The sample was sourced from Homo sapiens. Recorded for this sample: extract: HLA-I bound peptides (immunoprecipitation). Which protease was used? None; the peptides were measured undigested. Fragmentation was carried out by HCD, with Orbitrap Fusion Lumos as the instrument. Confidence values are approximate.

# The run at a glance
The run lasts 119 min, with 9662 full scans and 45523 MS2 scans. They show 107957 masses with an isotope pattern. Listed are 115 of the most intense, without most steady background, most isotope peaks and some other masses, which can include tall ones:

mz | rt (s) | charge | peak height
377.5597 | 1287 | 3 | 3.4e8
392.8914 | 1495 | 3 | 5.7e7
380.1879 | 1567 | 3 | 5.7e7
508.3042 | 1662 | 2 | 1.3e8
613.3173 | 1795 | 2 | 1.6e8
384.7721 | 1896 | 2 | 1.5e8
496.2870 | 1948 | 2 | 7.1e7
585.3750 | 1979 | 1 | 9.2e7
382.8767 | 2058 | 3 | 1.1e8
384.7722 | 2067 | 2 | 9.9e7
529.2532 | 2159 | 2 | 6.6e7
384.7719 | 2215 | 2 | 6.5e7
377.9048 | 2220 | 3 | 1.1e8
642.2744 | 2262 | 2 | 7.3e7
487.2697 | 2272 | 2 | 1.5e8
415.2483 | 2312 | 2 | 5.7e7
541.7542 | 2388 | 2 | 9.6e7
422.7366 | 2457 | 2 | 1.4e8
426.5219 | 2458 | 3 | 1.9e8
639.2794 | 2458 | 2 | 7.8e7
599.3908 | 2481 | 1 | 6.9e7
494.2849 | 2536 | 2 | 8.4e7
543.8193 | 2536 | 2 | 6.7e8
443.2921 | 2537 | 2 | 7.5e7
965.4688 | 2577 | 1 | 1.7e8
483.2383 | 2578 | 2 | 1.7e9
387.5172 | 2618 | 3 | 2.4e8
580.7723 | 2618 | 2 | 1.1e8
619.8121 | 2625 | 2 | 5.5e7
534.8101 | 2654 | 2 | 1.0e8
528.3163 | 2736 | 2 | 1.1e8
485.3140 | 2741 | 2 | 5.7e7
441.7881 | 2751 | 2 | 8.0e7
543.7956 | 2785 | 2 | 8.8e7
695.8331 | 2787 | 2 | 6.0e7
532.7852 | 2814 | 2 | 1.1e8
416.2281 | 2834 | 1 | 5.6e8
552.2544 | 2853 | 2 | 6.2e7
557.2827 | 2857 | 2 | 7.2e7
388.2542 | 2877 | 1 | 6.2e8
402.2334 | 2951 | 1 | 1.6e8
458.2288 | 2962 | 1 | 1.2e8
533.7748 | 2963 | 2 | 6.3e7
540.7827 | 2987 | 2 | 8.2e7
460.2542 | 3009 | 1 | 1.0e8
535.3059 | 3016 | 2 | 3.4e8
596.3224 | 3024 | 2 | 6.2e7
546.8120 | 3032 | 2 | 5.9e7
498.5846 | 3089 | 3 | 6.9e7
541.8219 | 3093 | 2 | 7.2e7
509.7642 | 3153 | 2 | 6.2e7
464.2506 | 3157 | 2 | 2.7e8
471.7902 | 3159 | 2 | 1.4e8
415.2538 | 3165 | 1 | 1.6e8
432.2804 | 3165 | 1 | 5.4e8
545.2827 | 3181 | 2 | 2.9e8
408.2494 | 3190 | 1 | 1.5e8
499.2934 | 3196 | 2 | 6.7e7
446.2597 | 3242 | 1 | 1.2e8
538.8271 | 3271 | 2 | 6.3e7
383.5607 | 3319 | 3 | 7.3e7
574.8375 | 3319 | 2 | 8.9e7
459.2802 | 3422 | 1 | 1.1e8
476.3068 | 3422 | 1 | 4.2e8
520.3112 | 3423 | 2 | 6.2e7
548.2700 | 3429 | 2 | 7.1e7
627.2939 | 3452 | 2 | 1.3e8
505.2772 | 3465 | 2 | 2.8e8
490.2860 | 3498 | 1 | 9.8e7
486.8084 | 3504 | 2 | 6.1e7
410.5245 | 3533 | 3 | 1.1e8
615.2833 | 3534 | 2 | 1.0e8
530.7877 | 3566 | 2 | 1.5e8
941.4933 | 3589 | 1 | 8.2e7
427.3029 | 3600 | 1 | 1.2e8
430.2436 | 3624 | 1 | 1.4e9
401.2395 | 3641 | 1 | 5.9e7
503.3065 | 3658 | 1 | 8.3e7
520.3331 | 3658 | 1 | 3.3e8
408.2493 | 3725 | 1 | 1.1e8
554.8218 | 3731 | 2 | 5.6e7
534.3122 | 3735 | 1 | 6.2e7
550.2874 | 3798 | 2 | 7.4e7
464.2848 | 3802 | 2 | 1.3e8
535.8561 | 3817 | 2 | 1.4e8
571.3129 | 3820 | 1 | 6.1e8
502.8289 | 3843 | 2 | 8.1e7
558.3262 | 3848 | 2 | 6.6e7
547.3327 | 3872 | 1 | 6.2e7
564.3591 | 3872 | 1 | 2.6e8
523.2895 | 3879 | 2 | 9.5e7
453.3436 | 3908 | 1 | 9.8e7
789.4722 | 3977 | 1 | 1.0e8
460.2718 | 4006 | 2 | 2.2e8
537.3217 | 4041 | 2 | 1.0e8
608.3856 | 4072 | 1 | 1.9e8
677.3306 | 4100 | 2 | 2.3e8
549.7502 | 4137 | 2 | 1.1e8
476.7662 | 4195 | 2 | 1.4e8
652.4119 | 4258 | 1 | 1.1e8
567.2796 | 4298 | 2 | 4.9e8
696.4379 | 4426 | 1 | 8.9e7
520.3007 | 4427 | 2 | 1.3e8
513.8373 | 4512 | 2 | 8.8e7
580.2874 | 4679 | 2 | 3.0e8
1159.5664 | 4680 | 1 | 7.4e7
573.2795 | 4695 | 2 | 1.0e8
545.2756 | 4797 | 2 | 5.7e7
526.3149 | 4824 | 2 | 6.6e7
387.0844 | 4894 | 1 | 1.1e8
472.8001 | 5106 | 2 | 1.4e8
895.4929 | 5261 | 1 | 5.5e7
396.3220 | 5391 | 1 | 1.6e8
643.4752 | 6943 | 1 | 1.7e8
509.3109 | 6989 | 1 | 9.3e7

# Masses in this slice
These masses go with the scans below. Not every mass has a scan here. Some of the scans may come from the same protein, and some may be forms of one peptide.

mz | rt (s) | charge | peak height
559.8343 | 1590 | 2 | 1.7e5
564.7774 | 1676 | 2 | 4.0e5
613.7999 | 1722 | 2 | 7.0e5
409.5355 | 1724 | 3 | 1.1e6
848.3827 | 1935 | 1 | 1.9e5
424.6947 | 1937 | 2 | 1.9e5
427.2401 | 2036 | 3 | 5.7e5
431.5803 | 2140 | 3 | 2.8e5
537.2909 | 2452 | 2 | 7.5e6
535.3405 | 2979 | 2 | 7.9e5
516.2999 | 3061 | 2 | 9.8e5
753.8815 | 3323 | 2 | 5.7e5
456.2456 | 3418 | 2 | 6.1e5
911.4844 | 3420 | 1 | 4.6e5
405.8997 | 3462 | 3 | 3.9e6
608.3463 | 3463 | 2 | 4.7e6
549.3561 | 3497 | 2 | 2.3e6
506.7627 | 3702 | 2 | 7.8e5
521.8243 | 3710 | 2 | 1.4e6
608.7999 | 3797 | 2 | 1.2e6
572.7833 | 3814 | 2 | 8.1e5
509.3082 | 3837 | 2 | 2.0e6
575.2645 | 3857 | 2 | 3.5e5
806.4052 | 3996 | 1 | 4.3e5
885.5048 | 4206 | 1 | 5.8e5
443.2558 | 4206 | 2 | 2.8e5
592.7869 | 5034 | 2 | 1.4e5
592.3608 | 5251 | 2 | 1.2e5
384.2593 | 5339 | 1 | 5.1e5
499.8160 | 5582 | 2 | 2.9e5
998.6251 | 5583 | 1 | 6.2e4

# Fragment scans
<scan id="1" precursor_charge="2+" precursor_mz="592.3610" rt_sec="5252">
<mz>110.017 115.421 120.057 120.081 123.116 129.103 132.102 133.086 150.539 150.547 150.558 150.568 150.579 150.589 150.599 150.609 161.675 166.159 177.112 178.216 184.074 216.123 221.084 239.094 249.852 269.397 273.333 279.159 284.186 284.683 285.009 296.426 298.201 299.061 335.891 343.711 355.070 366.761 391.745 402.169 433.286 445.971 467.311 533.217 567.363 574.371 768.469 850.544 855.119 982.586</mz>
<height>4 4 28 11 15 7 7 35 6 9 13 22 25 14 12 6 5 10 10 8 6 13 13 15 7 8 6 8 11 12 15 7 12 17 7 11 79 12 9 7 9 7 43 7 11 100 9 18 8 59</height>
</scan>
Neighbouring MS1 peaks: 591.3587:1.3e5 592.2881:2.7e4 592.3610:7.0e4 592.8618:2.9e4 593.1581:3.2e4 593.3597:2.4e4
Peaks accounted for: -
Suggested sequence: no confident match

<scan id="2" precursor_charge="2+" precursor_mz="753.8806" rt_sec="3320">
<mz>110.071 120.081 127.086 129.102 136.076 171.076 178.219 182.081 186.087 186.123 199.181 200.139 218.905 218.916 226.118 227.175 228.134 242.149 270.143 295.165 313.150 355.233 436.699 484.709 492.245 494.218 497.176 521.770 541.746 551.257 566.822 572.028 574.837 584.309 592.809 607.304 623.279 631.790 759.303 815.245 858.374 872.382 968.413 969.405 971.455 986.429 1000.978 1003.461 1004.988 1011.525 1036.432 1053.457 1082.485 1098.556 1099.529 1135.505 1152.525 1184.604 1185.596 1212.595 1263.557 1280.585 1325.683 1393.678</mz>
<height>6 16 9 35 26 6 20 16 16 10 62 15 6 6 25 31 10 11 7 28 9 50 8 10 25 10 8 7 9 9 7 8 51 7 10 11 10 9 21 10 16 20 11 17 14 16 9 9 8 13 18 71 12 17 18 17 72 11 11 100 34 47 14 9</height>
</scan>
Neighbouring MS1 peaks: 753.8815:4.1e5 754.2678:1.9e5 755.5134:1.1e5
Peaks accounted for: 1212.60 is b_11, 1152.53 is y_10, 1053.46 is y_9, 199.18 is a_2, 355.23 is b_3, 1280.59 is y_11, 1263.56 is y_11-NH3, 227.18 is b_2, 295.17 is y_2, 136.08 is immonium Y, 1036.43 is y_9-NH3, 1098.56 is b_10, 1135.51 is y_10-NH3, 182.08 is y_1, 200.14 is internal QV-CO, 1325.68 is b_12, 1011.53 is b_9, 242.15 is internal LQ, 1184.60 is a_11, 228.13 is internal QV, 1393.68 is y_12, 631.79 is y_11-H2O^2
Suggested sequence: ILQVGNRDDSNLY
Est. probability: 99%
Source protein: C-1-tetrahydrofolate synthase, cytoplasmic (MTHFD1, P11586)

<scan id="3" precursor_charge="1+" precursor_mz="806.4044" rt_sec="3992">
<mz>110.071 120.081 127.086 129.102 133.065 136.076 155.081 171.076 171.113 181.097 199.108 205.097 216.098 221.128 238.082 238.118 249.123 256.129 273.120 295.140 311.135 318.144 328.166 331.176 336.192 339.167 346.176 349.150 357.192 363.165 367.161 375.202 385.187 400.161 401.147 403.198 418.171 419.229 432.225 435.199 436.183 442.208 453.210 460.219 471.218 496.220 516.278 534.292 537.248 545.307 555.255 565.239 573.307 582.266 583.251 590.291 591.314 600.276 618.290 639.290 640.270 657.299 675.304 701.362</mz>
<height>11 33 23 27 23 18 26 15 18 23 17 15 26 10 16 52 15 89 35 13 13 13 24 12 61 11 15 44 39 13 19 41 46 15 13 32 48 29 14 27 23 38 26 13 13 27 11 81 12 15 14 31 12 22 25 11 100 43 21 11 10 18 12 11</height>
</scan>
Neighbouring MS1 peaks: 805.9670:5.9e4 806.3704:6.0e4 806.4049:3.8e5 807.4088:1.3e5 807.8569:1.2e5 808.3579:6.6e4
Peaks accounted for: 591.31 is y_6, 256.13 is internal GPT, 534.29 is y_5, 336.19 is y_3, 238.12 is internal GPT-H2O, 600.28 is b_6-H2O, 273.12 is b_3, 120.08 is immonium F, 403.20 is internal GPTF, 419.23 is y_4-H2O, 216.10 is b_2, 453.21 is b_5-H2O, 328.17 is internal PTF-H2O, 618.29 is b_6, 657.30 is b_7-H2O, 171.11 is y_2-H2O, 346.18 is internal PTF, 471.22 is b_5, 573.31 is y_6-H2O, 675.30 is b_7, 516.28 is y_5-H2O, 590.29 is a_6, 701.36 is y_7-H2O
Suggested sequence: SQGPTFGI
Est. probability: 99%
Source protein: C-1-tetrahydrofolate synthase, cytoplasmic (MTHFD1, P11586)

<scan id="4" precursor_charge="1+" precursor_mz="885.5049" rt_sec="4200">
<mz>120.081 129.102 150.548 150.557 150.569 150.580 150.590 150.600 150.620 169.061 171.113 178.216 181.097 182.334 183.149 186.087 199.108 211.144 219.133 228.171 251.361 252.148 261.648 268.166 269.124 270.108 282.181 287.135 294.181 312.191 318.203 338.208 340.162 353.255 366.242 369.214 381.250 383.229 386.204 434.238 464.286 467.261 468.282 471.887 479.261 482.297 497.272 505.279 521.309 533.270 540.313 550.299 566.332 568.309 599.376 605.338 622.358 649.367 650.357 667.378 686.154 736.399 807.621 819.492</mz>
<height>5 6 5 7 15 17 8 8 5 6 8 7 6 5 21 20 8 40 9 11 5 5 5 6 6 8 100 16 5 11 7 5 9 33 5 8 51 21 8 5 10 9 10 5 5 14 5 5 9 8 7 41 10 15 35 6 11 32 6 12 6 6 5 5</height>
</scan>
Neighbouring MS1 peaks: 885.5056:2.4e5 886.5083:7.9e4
Peaks accounted for: 282.18 is internal PLA, 381.25 is internal PLAV, 550.30 is b_6-H2O, 599.38 is y_6, 649.37 is b_7-H2O, 383.23 is internal TPLA, 186.09 is b_2, 287.14 is b_3, 568.31 is b_6, 667.38 is b_7, 312.19 is internal TPL, 468.28 is internal PLAVS, 219.13 is y_2, 540.31 is a_6, 318.20 is y_3, 650.36 is b_7-NH3, 736.40 is b_8-H2O, 294.18 is internal TPL-H2O, 479.26 is b_5-H2O, 497.27 is b_5
Suggested sequence: GQTPLAVSI
Est. probability: 99%
Source protein: Ankyrin repeat and SOCS box protein 7 (ASB7, Q9H672)

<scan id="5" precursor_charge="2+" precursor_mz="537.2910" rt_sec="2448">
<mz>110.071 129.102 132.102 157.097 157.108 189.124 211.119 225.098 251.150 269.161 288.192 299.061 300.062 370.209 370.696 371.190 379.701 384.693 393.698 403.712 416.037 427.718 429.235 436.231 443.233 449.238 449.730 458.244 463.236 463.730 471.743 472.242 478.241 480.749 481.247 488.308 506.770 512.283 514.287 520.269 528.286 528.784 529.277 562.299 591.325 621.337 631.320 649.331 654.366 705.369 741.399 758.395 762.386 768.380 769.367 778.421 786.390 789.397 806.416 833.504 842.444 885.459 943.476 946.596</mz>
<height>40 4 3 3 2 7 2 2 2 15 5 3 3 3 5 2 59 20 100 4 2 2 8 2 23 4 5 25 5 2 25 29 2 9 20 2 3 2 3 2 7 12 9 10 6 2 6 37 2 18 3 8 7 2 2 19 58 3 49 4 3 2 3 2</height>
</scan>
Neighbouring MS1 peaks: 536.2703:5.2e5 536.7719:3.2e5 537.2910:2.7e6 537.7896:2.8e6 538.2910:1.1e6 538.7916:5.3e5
Peaks accounted for: 393.70 is b_6^2, 786.39 is b_6, 110.07 is immonium H, 649.33 is b_5, 472.24 is b_8^2 isotope, 471.74 is b_8^2, 443.23 is b_7^2, 384.69 is b_6-H2O^2, 562.30 is b_4, 758.40 is a_6, 528.29 is precursor-H2O^2, 189.12 is y_2, 631.32 is b_5-H2O, 288.19 is y_3, 129.10 is internal VG-CO, 157.10 is internal VG, 132.10 is y_1, 512.28 is y_5, 225.10 is internal SH, 621.34 is a_5, 885.46 is b_7, 769.37 is b_6-NH3, 768.38 is b_6-H2O
Suggested sequence: RIYESHVGI
Est. probability: 99%
Source protein: 1,4-alpha-glucan-branching enzyme (GBE1, Q04446)
Likely co-fragmented peptide: RYASINTHL (2+, m/z 537.79): 269.16 is y_2, 370.21 is y_3, 478.24 is b_4, 591.33 is b_5, 705.37 is b_6, 806.42 is b_7, 943.48 is b_8

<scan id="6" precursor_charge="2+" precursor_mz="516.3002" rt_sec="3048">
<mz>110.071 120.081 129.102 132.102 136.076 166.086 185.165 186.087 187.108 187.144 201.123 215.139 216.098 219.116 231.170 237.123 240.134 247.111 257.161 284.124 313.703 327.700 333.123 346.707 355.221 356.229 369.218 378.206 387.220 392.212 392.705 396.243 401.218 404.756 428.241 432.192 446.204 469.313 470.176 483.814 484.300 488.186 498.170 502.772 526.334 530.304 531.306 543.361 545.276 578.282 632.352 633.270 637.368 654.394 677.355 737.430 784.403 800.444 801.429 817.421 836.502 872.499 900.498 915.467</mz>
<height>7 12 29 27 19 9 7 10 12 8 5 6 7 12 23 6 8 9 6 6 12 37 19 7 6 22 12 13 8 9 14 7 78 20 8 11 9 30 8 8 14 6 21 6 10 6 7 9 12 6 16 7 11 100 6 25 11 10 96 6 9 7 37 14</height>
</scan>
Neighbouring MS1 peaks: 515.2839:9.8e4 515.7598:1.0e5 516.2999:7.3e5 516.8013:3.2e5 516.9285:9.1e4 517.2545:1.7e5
Peaks accounted for: 654.39 is b_6, 801.43 is b_7, 401.22 is b_7^2, 900.50 is b_8, 327.70 is b_6^2, 469.31 is b_4, 132.10 is y_1, 737.43 is b_7-CH4SO, 231.17 is y_2, 356.23 is b_3, 333.12 is internal GQM[Oxidation], 392.71 is b_7-NH3^2, 484.30 is precursor-CH4SO^2, 378.21 is y_3, 219.12 is internal M[Oxidation]V-CO, 784.40 is b_7-NH3, 637.37 is b_6-NH3, 432.19 is internal GQM[Oxidation]V, 526.33 is b_5, 186.09 is internal GQ, 247.11 is internal M[Oxidation]V, 446.20 is internal LGQM[Oxidation], 836.50 is b_8-CH4SO, 392.21 is b_7-H2O^2, 240.13 is b_2-NH3, 872.50 is a_8, 257.16 is b_2
Suggested sequence: KQVLGQM[Oxidation]VI
Est. probability: 99%
Source protein: Proteasome subunit beta type-4 (PSMB4, P28070)

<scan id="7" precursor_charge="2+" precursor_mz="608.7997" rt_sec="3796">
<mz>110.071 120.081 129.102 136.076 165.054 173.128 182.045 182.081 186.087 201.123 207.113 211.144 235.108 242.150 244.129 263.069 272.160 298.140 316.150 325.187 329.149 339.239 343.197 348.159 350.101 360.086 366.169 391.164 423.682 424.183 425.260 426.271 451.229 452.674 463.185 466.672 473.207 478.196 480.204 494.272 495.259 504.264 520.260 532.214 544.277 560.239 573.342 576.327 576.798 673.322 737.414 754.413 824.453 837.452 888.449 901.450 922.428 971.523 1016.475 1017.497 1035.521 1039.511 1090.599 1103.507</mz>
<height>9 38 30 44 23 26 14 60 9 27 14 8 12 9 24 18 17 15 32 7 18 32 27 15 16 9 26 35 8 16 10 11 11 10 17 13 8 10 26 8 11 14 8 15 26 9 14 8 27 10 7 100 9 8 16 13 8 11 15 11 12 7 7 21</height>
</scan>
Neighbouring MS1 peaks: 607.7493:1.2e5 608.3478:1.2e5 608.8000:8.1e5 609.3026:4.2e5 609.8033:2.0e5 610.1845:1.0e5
Peaks accounted for: 754.41 is y_6, 182.08 is y_1, 136.08 is immonium Y, 120.08 is immonium F, 339.24 is internal PLK, 316.15 is b_3, 576.80 is precursor-CH4SO^2, 201.12 is b_2, 173.13 is a_2, 544.28 is y_4, 1103.51 is y_9, 263.07 is internal DM[Oxidation], 329.15 is y_2, 463.19 is b_4, 888.45 is b_8, 350.10 is internal SDM[Oxidation], 1016.48 is y_8, 298.14 is b_3-H2O, 207.11 is internal SF-CO, 573.34 is internal PLKSF, 901.45 is y_7, 235.11 is internal SF, 1035.52 is b_9, 971.52 is b_9-CH4SO, 426.27 is internal PLKS, 451.23 is y_7^2, 673.32 is b_6, 824.45 is b_8-CH4SO, 560.24 is b_5, 211.14 is internal PL, 837.45 is y_7-CH4SO, 473.21 is internal DM[Oxidation]PL, 1039.51 is y_9-CH4SO, 737.41 is b_7-CH4SO
Suggested sequence: LSDM[Oxidation]PLKSFY
Est. probability: 99%
Source protein: UDP-glucose:glycoprotein glucosyltransferase 1 (UGGT1, Q9NYU2)

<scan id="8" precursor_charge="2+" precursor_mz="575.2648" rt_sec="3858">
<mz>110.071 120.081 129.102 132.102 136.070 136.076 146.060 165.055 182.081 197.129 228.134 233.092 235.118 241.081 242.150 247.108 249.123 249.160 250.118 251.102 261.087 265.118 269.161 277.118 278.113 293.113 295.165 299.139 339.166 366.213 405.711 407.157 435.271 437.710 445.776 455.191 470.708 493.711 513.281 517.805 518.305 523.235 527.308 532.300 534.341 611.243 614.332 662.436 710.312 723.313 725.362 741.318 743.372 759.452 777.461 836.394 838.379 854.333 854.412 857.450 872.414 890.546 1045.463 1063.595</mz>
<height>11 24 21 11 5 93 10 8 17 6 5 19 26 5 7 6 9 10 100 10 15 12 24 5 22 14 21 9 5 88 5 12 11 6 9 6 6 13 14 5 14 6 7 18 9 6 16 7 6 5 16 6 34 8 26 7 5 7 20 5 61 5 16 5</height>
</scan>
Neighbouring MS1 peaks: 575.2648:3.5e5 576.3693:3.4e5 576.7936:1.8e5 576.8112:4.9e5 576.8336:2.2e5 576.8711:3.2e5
Peaks accounted for: 250.12 is a_2, 136.08 is immonium Y, 366.21 is y_3, 872.41 is y_7, 743.37 is y_6, 235.12 is internal PH, 120.08 is immonium F, 269.16 is y_2, 278.11 is b_2, 725.36 is y_6-H2O, 614.33 is y_5, 261.09 is b_2-NH3, 513.28 is y_4, 293.11 is internal YE, 407.16 is b_3, 265.12 is internal YE-CO, 132.10 is y_1, 110.07 is immonium H, 249.12 is internal TF
Suggested sequence: NYEETFPHI
Est. probability: 99%
Source protein: Mucin-6 (MUC6, Q6W4X9)

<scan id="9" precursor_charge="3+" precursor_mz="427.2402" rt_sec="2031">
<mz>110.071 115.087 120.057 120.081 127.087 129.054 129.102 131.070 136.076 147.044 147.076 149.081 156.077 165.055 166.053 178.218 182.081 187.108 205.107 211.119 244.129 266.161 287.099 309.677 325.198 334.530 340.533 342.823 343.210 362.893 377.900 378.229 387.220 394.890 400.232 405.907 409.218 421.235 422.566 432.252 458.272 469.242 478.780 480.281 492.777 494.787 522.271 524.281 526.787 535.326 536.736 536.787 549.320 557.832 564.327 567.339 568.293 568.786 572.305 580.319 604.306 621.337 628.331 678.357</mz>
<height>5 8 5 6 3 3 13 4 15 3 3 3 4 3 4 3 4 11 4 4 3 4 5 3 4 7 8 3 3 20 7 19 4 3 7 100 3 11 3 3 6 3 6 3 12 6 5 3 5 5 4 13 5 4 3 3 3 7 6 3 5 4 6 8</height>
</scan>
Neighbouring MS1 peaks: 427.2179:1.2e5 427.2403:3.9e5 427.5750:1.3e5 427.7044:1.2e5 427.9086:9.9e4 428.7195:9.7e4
Peaks accounted for: 405.91 is precursor-CH4SO^3, 492.78 is b_8-NH3^2, 421.24 is precursor-H2O^3, 628.33 is b_5-NH3, 494.79 is y_8-CH4SO^2, 458.27 is y_4-CH4SO, 120.08 is immonium F, 549.32 is b_9-NH3^2, 526.79 is y_8^2, 522.27 is y_4, 557.83 is b_9^2, 211.12 is b_2-NH3, 266.16 is b_4^2, 166.05 is y_1
Suggested sequence: ARFRNISRIM[Oxidation]
Est. probability: 90%
Source protein: Proteasome subunit beta type-4 (PSMB4, P28070)

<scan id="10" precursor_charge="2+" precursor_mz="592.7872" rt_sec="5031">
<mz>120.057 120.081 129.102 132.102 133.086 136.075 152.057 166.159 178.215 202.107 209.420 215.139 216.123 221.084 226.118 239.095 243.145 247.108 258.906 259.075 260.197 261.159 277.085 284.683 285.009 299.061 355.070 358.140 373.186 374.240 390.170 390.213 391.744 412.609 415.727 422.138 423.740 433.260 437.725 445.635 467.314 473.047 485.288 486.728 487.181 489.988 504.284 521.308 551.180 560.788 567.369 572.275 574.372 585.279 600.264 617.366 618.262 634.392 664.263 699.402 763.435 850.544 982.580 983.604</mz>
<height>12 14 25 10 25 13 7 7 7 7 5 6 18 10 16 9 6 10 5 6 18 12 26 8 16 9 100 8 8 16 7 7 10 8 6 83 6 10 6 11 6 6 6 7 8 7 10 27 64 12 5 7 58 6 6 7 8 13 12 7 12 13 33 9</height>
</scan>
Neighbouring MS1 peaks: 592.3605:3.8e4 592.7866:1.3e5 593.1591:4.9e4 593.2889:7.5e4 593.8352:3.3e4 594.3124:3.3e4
Peaks accounted for: 422.14 is b_3, 551.18 is b_4, 521.31 is y_4, 260.20 is y_2, 374.24 is y_3, 120.08 is immonium F, 136.08 is immonium Y, 634.39 is y_5, 560.79 is precursor-CH4SO^2, 261.16 is y_4^2, 664.26 is b_5, 763.44 is y_6, 504.28 is y_4-NH3, 132.10 is y_1, 247.11 is a_2, 358.14 is b_3-CH4SO, 487.18 is b_4-CH4SO, 617.37 is y_5-NH3, 390.21 is internal FNK, 390.17 is internal M[Oxidation]EL, 600.26 is b_5-CH4SO
Suggested sequence: [Gln->pyro-Glu]-QYM[Oxidation]ELFNKI
Est. probability: 99%
Source protein: Mediator of RNA polymerase II transcription subunit 20 (MED20, Q9H944)

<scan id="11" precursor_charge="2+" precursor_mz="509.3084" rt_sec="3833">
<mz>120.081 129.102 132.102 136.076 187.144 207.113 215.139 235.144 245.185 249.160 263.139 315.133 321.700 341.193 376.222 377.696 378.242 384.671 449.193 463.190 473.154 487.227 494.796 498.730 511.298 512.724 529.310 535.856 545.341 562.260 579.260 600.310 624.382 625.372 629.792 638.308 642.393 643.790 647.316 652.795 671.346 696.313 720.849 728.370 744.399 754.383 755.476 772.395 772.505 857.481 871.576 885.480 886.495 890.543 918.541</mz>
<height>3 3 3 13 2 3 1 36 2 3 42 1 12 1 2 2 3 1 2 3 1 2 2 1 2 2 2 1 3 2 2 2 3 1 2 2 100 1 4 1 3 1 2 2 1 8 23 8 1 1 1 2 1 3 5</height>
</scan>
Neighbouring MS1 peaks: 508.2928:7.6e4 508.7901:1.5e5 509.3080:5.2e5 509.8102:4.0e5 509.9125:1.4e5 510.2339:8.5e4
Peaks accounted for: 642.39 is y_6, 263.14 is b_2, 235.14 is a_2, 755.48 is y_7, 136.08 is immonium Y, 321.70 is y_6^2, 918.54 is y_8, 132.10 is y_1, 378.24 is y_7^2, 545.34 is y_5, 624.38 is y_6-H2O, 376.22 is b_3, 511.30 is internal PSRVA, 341.19 is internal PSR, 625.37 is y_6-NH3
Suggested sequence: VYIPSRVAL
Est. probability: 99%
Source protein: 1,4-alpha-glucan-branching enzyme (GBE1, Q04446)

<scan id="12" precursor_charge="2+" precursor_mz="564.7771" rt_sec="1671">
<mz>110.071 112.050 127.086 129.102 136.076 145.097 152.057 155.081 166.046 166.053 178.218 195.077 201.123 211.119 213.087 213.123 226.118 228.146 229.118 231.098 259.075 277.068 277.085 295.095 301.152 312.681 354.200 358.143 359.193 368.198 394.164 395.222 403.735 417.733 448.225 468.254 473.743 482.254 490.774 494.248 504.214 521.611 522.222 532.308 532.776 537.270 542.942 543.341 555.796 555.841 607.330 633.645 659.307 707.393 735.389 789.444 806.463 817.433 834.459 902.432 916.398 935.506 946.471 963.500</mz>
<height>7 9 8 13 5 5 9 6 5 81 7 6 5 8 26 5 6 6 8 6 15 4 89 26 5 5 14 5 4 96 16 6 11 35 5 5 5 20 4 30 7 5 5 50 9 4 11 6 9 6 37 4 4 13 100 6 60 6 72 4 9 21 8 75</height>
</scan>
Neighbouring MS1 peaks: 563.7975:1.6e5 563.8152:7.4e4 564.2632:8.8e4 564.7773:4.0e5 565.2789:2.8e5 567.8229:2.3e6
Peaks accounted for: 735.39 is b_6, 368.20 is b_6^2, 277.09 is y_2-H2O, 166.05 is y_1, 963.50 is b_8, 834.46 is b_7, 806.46 is a_7, 607.33 is b_5, 417.73 is b_7^2, 494.25 is b_4, 295.10 is y_2, 935.51 is a_8, 482.25 is b_8^2, 394.16 is y_3, 707.39 is a_6, 532.78 is precursor-CH4SO^2, 211.12 is b_2-NH3, 946.47 is b_8-NH3, 229.12 is internal VE, 110.07 is immonium H, 504.21 is y_4-H2O, 228.15 is b_2, 231.10 is y_2-CH4SO, 817.43 is b_7-NH3, 522.22 is y_4, 473.74 is b_8-NH3^2, 201.12 is internal VE-CO, 359.19 is b_6-H2O^2
Suggested sequence: ARHELQVEM[Oxidation]
Est. probability: 99%
Source protein: Protein diaphanous homolog 1 (DIAPH1, O60610)

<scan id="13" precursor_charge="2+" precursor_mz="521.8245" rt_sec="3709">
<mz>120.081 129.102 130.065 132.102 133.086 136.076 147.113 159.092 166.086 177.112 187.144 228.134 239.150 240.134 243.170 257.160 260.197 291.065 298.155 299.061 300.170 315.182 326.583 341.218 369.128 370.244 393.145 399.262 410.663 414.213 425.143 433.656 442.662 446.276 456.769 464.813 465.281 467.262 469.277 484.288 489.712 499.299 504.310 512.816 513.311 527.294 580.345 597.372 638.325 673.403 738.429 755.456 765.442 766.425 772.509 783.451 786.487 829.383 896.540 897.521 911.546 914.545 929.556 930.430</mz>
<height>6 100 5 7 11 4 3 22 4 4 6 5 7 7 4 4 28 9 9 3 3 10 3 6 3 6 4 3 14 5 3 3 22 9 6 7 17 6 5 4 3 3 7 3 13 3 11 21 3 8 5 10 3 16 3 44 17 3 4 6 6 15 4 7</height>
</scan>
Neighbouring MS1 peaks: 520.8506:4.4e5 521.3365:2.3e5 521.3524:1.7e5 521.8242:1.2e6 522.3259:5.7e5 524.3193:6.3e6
Peaks accounted for: 783.45 is b_6, 260.20 is y_2, 159.09 is immonium W, 597.37 is b_5, 786.49 is y_6, 766.43 is b_6-NH3, 914.55 is y_7, 513.31 is precursor-NH3^2, 580.35 is b_5-NH3, 755.46 is a_6, 315.18 is internal WK, 446.28 is y_3, 673.40 is y_5, 239.15 is b_2-H2O, 240.13 is b_2-NH3, 132.10 is y_1, 897.52 is y_7-NH3, 467.26 is b_4-NH3, 370.24 is b_3, 341.22 is internal INL, 911.55 is b_7, 414.21 is internal NLW, 228.13 is internal IN, 469.28 is internal QINL, 257.16 is b_2, 243.17 is y_2-NH3, 484.29 is b_4, 765.44 is b_6-H2O, 527.29 is internal INLW, 300.17 is internal LW, 512.82 is precursor-H2O^2
Suggested sequence: KQINLWKI
Est. probability: 99%
Source protein: AT-rich interactive domain-containing protein 5A (ARID5A, Q03989)

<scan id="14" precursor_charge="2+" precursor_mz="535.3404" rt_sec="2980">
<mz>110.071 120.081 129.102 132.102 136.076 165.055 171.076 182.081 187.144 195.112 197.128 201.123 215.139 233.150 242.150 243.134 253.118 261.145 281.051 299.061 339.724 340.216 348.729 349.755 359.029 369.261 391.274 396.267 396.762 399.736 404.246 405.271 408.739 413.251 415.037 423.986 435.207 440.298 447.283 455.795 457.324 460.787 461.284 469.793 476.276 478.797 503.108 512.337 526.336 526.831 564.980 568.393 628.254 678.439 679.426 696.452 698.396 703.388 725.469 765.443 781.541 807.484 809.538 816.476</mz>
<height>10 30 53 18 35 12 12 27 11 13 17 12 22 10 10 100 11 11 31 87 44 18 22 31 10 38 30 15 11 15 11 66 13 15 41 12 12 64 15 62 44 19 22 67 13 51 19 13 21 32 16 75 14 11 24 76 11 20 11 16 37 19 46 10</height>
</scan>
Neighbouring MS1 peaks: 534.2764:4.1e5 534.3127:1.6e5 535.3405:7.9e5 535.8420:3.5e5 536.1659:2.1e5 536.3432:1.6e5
Peaks accounted for: 243.13 is y_2-H2O, 696.45 is b_6, 568.39 is b_5, 469.79 is b_8^2, 405.27 is b_7^2, 440.30 is b_4, 809.54 is b_7, 339.72 is b_6-H2O^2, 369.26 is b_3, 781.54 is a_7, 526.83 is precursor-NH3^2, 679.43 is b_6-NH3, 348.73 is b_6^2, 461.28 is b_8-NH3^2, 526.34 is precursor-H2O^2, 460.79 is b_8-H2O^2, 340.22 is b_6-NH3^2, 132.10 is y_1, 396.27 is b_7-H2O^2, 261.15 is y_2, 678.44 is b_6-H2O, 396.76 is b_7-NH3^2, 242.15 is internal QL
Suggested sequence: RLVAKQLEL
Est. probability: 99%
Source protein: Mucin-6 (MUC6, Q6W4X9)

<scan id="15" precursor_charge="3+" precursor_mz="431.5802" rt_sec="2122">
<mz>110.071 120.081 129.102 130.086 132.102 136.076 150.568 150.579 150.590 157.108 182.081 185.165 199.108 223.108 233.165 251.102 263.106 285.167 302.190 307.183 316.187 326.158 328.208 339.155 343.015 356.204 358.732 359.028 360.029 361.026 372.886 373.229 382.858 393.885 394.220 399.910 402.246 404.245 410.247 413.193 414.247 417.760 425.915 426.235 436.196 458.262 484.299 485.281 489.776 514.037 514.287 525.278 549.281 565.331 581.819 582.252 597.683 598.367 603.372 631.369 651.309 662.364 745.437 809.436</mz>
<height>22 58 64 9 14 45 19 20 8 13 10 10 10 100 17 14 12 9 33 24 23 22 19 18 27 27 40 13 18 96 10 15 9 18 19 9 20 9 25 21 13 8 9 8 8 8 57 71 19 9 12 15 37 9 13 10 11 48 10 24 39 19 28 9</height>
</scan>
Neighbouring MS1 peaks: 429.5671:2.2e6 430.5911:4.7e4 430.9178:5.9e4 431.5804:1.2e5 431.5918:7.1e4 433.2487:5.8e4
Peaks accounted for: 485.28 is y_4-CH4SO, 120.08 is immonium F, 484.30 is b_4, 598.37 is y_5-CH4SO, 549.28 is y_4, 745.44 is y_6-CH4SO, 356.20 is b_3, 410.25 is precursor-CH4SO^3, 631.37 is b_5, 307.18 is b_5-H2O^2, 316.19 is b_5^2, 402.25 is y_3, 328.21 is a_3, 662.36 is y_5, 132.10 is y_1, 603.37 is a_5, 285.17 is b_2, 809.44 is y_6
Suggested sequence: RQAKFIM[Oxidation]NRL
Est. probability: 99%
Source protein: Probable ribosome biogenesis protein RLP24 (RSL24D1, Q9UHA3)

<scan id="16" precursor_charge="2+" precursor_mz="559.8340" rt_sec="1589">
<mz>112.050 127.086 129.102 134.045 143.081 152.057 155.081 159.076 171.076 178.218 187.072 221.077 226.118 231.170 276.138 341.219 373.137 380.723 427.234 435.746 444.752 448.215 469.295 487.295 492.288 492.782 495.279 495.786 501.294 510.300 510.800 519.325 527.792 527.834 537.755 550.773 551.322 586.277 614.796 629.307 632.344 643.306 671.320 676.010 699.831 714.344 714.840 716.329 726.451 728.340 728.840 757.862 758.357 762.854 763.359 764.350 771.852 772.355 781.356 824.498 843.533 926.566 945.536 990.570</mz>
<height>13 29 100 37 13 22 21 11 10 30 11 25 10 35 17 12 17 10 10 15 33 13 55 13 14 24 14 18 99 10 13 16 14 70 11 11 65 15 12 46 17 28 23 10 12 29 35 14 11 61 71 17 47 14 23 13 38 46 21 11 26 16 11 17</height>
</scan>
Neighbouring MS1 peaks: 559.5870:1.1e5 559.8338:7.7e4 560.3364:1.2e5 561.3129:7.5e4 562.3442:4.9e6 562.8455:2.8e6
Peaks accounted for: 501.29 is b_8^2, 527.83 is precursor-CH4SO^2, 551.32 is precursor-NH3^2, 231.17 is y_2, 444.75 is b_7^2, 843.53 is y_7, 492.78 is b_8-NH3^2, 495.79 is y_8^2, 990.57 is y_8, 632.34 is b_5, 276.14 is b_2, 926.57 is y_8-CH4SO, 435.75 is b_7-H2O^2, 492.29 is b_8-H2O^2, 341.22 is y_3-H2O, 824.50 is b_7-CH4SO, 380.72 is b_6^2
Suggested sequence: KM[Oxidation]KEVKQLV
Est. probability: 99%
Source protein: Arrestin domain-containing protein 3 (ARRDC3, Q96B67)

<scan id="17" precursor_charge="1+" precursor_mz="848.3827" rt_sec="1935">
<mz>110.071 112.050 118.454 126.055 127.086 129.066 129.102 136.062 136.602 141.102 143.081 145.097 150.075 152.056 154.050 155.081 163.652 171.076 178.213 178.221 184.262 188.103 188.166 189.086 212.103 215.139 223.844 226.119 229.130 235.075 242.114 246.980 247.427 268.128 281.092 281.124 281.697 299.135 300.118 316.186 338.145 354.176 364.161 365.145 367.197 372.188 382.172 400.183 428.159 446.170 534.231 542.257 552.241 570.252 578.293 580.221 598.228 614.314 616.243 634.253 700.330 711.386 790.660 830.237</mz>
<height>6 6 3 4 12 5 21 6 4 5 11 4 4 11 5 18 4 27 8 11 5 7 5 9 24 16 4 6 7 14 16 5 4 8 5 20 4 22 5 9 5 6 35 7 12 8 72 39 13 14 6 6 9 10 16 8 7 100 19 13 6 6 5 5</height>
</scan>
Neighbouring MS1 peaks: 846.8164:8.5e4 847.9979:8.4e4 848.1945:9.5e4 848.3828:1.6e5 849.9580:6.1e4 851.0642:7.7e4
Peaks accounted for: 614.31 is y_7, 382.17 is b_5-CH4SO, 400.18 is internal PGGST, 171.08 is b_2-CH4SO, 212.10 is internal PGG, 299.14 is internal PGGS, 616.24 is b_7-H2O, 215.14 is y_2, 446.17 is b_5, 235.08 is b_2, 634.25 is b_7, 428.16 is b_5-H2O, 570.25 is b_7-CH4SO, 316.19 is y_3, 268.13 is b_3-CH4SO
Suggested sequence: SM[Oxidation]PGGSTPV
Est. probability: 90%
Source protein: Casein kinase II subunit alpha (CSNK2A1, P68400) (or a close relative)

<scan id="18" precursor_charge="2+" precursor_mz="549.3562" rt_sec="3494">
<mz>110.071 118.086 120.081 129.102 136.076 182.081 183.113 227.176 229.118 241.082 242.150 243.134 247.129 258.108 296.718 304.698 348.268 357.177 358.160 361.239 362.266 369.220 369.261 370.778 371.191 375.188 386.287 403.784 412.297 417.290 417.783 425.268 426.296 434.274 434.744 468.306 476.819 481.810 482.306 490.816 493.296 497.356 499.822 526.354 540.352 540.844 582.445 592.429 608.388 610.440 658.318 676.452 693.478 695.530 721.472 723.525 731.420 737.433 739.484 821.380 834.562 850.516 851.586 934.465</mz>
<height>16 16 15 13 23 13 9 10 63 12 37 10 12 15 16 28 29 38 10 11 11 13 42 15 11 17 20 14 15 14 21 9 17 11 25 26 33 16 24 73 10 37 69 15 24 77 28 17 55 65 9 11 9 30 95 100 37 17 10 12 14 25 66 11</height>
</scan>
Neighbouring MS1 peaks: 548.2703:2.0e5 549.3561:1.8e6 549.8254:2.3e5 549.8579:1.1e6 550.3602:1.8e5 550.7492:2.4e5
Peaks accounted for: 723.53 is b_6, 540.84 is precursor-NH3^2, 490.82 is b_8^2, 851.59 is b_7, 610.44 is b_5, 229.12 is y_2-H2O, 369.26 is b_3, 357.18 is y_3-H2O, 497.36 is b_4, 242.15 is internal LQ, 695.53 is a_6, 582.45 is a_5, 482.31 is b_8-NH3^2, 540.35 is precursor-H2O^2, 417.78 is b_7-NH3^2, 426.30 is b_7^2, 375.19 is y_3, 592.43 is b_5-H2O, 481.81 is b_8-H2O^2, 118.09 is y_1, 296.72 is b_5-H2O^2, 258.11 is internal QE, 834.56 is b_7-NH3, 417.29 is b_7-H2O^2, 247.13 is y_2, 371.19 is internal LQE, 362.27 is b_6^2, 227.18 is internal IL, 358.16 is y_3-NH3
Suggested sequence: RVLKILQEV
Est. probability: 99%
Source protein: Platelet-activating factor acetylhydrolase 2, cytoplasmic (PAFAH2, Q99487)

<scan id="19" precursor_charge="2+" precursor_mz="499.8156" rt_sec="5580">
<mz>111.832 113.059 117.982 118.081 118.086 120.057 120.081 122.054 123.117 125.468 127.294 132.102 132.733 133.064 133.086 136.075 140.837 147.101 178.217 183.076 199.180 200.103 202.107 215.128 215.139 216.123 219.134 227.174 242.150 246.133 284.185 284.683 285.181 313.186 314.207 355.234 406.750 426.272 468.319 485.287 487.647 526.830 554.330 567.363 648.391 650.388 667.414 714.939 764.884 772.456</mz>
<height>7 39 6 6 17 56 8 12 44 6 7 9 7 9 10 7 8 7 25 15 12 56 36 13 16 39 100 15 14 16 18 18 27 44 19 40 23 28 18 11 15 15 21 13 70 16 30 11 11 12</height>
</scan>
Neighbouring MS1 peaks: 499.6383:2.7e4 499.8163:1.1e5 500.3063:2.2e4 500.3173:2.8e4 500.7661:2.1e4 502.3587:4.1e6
Peaks accounted for: 219.13 is y_2, 200.10 is b_2, 313.19 is b_3, 355.23 is internal QIL, 667.41 is b_6, 426.27 is b_4, 554.33 is b_5, 314.21 is y_3-H2O, 468.32 is internal ILQI, 118.09 is y_1, 650.39 is b_6-NH3, 183.08 is b_2-NH3
Suggested sequence: AQILQILTV
Est. probability: 99%
Source protein: Stalled ribosome sensor GCN1 (GCN1, Q92616)

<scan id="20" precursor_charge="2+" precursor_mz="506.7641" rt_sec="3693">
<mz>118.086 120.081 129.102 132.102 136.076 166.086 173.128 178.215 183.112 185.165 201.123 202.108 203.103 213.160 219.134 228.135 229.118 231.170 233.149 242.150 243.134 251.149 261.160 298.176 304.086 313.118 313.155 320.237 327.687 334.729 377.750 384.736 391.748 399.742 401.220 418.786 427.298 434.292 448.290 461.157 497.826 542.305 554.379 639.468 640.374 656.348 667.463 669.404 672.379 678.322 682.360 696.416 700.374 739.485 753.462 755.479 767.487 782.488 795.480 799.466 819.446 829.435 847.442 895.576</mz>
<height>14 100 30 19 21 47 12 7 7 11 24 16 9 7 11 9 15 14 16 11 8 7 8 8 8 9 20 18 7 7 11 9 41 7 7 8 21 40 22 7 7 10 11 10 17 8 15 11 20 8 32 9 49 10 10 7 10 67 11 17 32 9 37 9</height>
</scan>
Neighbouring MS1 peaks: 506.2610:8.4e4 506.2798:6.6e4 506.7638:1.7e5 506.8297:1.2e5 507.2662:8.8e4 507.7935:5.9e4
Peaks accounted for: 120.08 is immonium F, 700.37 is b_7, 166.09 is y_1, 847.44 is b_8, 819.45 is a_8, 682.36 is b_7-H2O, 672.38 is a_7, 313.16 is y_2, 542.31 is b_5, 829.44 is b_8-H2O
Suggested sequence: GRTINGTFF
Est. probability: 70%
Source protein: All-trans-retinol dehydrogenase [NAD(+)] ADH4 (ADH4, P08319), if the peptide is right

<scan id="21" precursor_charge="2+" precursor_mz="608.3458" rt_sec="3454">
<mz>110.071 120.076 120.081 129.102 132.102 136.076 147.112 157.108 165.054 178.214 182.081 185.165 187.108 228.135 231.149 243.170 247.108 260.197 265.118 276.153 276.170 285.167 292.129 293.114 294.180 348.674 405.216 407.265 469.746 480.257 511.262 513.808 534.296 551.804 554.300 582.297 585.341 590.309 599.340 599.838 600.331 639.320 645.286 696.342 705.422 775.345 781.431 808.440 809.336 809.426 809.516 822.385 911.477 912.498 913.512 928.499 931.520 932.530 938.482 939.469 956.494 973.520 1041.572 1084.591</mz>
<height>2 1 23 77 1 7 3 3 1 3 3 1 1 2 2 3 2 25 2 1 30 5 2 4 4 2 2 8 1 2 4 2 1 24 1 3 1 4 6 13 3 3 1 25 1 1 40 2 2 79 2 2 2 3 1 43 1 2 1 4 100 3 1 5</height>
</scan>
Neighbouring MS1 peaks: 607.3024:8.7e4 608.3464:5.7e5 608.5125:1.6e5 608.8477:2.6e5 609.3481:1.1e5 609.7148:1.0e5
Peaks accounted for: 956.49 is b_9, 809.43 is b_8, 928.50 is a_9, 781.43 is a_8, 276.17 is internal FK, 260.20 is y_2, 696.34 is b_7, 120.08 is immonium F, 407.27 is y_3, 599.34 is precursor-H2O^2, 285.17 is b_2, 1084.59 is b_10, 939.47 is b_9-NH3, 511.26 is b_4, 243.17 is y_2-NH3, 639.32 is b_6, 582.30 is b_5, 405.22 is b_8^2, 228.14 is internal GGI, 348.67 is b_7^2, 705.42 is y_7, 931.52 is y_9, 913.51 is y_9-H2O, 1041.57 is y_10-H2O, 554.30 is a_5, 938.48 is b_9-H2O, 132.10 is y_1, 469.75 is b_9-H2O^2
Suggested sequence: RQPEAGGIFKI
Est. probability: 99%
Source protein: Regucalcin (RGN, Q15493)

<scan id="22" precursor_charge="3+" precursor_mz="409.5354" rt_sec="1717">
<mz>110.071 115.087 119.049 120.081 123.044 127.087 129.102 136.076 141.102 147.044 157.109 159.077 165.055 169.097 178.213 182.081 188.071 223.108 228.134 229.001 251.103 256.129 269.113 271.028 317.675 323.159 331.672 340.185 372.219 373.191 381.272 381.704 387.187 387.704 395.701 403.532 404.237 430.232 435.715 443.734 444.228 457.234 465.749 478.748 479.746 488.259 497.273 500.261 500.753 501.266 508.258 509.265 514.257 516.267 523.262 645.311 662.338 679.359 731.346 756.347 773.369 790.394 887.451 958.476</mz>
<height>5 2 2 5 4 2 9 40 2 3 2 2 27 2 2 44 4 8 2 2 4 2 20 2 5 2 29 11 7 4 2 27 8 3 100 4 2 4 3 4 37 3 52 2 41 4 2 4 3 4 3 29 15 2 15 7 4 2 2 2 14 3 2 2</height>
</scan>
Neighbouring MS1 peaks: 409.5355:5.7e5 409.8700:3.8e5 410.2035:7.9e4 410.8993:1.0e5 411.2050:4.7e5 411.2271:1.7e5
Peaks accounted for: 395.70 is b_6^2, 182.08 is y_1, 479.75 is b_8^2, 136.08 is immonium Y, 444.23 is b_7^2, 331.67 is b_5^2, 269.11 is y_2, 514.26 is b_9-H2O^2, 523.26 is b_9^2, 773.37 is b_6-NH3, 387.19 is b_6-NH3^2, 645.31 is b_5-NH3, 662.34 is b_5, 251.10 is y_2-H2O, 403.53 is precursor-H2O^3, 790.39 is b_6, 435.72 is b_7-NH3^2, 256.13 is internal PAS, 516.27 is b_4-NH3, 141.10 is internal PA-CO, 169.10 is internal PA, 887.45 is b_7, 323.16 is b_5-NH3^2, 157.11 is b_2^2, 159.08 is internal AS
Suggested sequence: RRYGEQPASY
Est. probability: 99%
Source protein: Akirin-2 (AKIRIN2, Q53H80)

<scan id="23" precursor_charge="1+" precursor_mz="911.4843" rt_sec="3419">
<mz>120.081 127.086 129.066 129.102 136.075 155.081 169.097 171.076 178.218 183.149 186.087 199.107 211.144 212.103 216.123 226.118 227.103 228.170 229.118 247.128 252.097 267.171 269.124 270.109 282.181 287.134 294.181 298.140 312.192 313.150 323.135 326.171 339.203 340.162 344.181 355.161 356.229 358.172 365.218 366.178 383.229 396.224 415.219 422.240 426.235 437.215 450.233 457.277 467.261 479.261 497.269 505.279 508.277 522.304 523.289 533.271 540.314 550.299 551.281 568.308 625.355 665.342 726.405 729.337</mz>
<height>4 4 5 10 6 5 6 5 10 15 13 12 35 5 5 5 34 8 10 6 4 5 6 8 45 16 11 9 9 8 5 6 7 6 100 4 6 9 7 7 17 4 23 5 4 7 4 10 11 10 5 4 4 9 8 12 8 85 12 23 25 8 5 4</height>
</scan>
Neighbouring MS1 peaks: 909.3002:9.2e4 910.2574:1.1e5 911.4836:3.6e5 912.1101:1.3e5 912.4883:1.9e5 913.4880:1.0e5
Peaks accounted for: 344.18 is y_3, 550.30 is b_6-H2O, 282.18 is internal PLA, 211.14 is internal PL, 227.10 is internal PE, 625.36 is y_6, 568.31 is b_6, 415.22 is y_4, 383.23 is internal TPLA, 287.13 is b_3, 183.15 is internal PL-CO, 186.09 is b_2, 551.28 is b_6-NH3, 199.11 is internal TP, 294.18 is internal TPL-H2O, 229.12 is y_2-H2O, 479.26 is b_5-H2O, 312.19 is internal TPL, 298.14 is internal APE, 540.31 is a_6, 366.18 is b_4-H2O, 326.17 is y_3-H2O, 169.10 is internal AP, 247.13 is y_2, 497.27 is b_5, 726.41 is y_7, 508.28 is internal PLAPE
Suggested sequence: GQTPLAPEV
Est. probability: 99%
Source protein: Lysine-specific demethylase 3B (KDM3B, Q7LBC6)

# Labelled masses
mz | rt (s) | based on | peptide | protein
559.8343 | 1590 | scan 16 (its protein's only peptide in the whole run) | KM[Oxidation]KEVKQLV | ARRDC3 (rests on one peptide)
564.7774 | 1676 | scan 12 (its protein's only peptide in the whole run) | ARHELQVEM[Oxidation] | DIAPH1 (rests on one peptide)
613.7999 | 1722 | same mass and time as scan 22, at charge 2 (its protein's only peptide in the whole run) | RRYGEQPASY | AKIRIN2 (rests on one peptide)
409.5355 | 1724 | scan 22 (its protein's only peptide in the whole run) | RRYGEQPASY | AKIRIN2 (rests on one peptide)
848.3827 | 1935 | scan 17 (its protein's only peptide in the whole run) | SM[Oxidation]PGGSTPV | CSNK2A1 (or a close relative) (rests on one peptide)
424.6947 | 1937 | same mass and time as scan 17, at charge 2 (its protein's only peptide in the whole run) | SM[Oxidation]PGGSTPV | CSNK2A1 (or a close relative) (rests on one peptide)
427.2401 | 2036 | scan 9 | ARFRNISRIM[Oxidation] | PSMB4
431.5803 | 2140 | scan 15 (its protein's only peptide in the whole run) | RQAKFIM[Oxidation]NRL | RSL24D1 (rests on one peptide)
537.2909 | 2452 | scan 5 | RIYESHVGI | GBE1
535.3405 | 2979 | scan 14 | RLVAKQLEL | MUC6
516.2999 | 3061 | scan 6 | KQVLGQM[Oxidation]VI | PSMB4
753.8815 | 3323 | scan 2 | ILQVGNRDDSNLY | MTHFD1
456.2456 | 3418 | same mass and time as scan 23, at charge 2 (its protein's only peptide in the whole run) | GQTPLAPEV | KDM3B (rests on one peptide)
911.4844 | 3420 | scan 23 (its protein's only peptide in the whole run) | GQTPLAPEV | KDM3B (rests on one peptide)
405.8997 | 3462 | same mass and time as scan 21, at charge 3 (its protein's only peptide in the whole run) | RQPEAGGIFKI | RGN (rests on one peptide)
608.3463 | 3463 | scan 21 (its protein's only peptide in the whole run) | RQPEAGGIFKI | RGN (rests on one peptide)
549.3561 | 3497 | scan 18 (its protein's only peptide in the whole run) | RVLKILQEV | PAFAH2 (rests on one peptide)
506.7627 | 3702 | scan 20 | GRTINGTFF (uncertain) | ADH4, if the peptide is right
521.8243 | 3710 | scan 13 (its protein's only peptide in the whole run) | KQINLWKI | ARID5A (rests on one peptide)
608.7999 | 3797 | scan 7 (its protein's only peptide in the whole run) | LSDM[Oxidation]PLKSFY | UGGT1 (rests on one peptide)
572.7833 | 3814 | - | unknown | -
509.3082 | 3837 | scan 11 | VYIPSRVAL | GBE1
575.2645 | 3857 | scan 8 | NYEETFPHI | MUC6
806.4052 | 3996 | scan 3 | SQGPTFGI | MTHFD1
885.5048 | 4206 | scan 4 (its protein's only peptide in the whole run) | GQTPLAVSI | ASB7 (rests on one peptide)
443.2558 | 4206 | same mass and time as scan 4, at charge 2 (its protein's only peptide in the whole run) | GQTPLAVSI | ASB7 (rests on one peptide)
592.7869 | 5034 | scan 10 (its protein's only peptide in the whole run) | [Gln->pyro-Glu]-QYM[Oxidation]ELFNKI | MED20 (rests on one peptide)
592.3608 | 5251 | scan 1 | unknown | -
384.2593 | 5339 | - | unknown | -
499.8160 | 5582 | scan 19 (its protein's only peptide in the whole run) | AQILQILTV | GCN1 (rests on one peptide)
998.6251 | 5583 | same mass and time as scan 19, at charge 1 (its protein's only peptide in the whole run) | AQILQILTV | GCN1 (rests on one peptide)

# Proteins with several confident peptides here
- Scans 2 and 3: 2 peptides of C-1-tetrahydrofolate synthase, cytoplasmic (MTHFD1, P11586). These scans cover residues 40-52 and 413-420 of its 935 residues.
- Scans 5 and 11: 2 peptides of 1,4-alpha-glucan-branching enzyme (GBE1, Q04446). These scans cover residues 198-206 and 685-693 of its 702 residues.
- Scans 6 and 9: 2 peptides of Proteasome subunit beta type-4 (PSMB4, P28070). These scans cover residues 79-88 and 109-117 of its 264 residues.
- Scans 8 and 14: 2 peptides of Mucin-6 (MUC6, Q6W4X9). These scans cover residues 140-148 and 624-632 of its 2439 residues.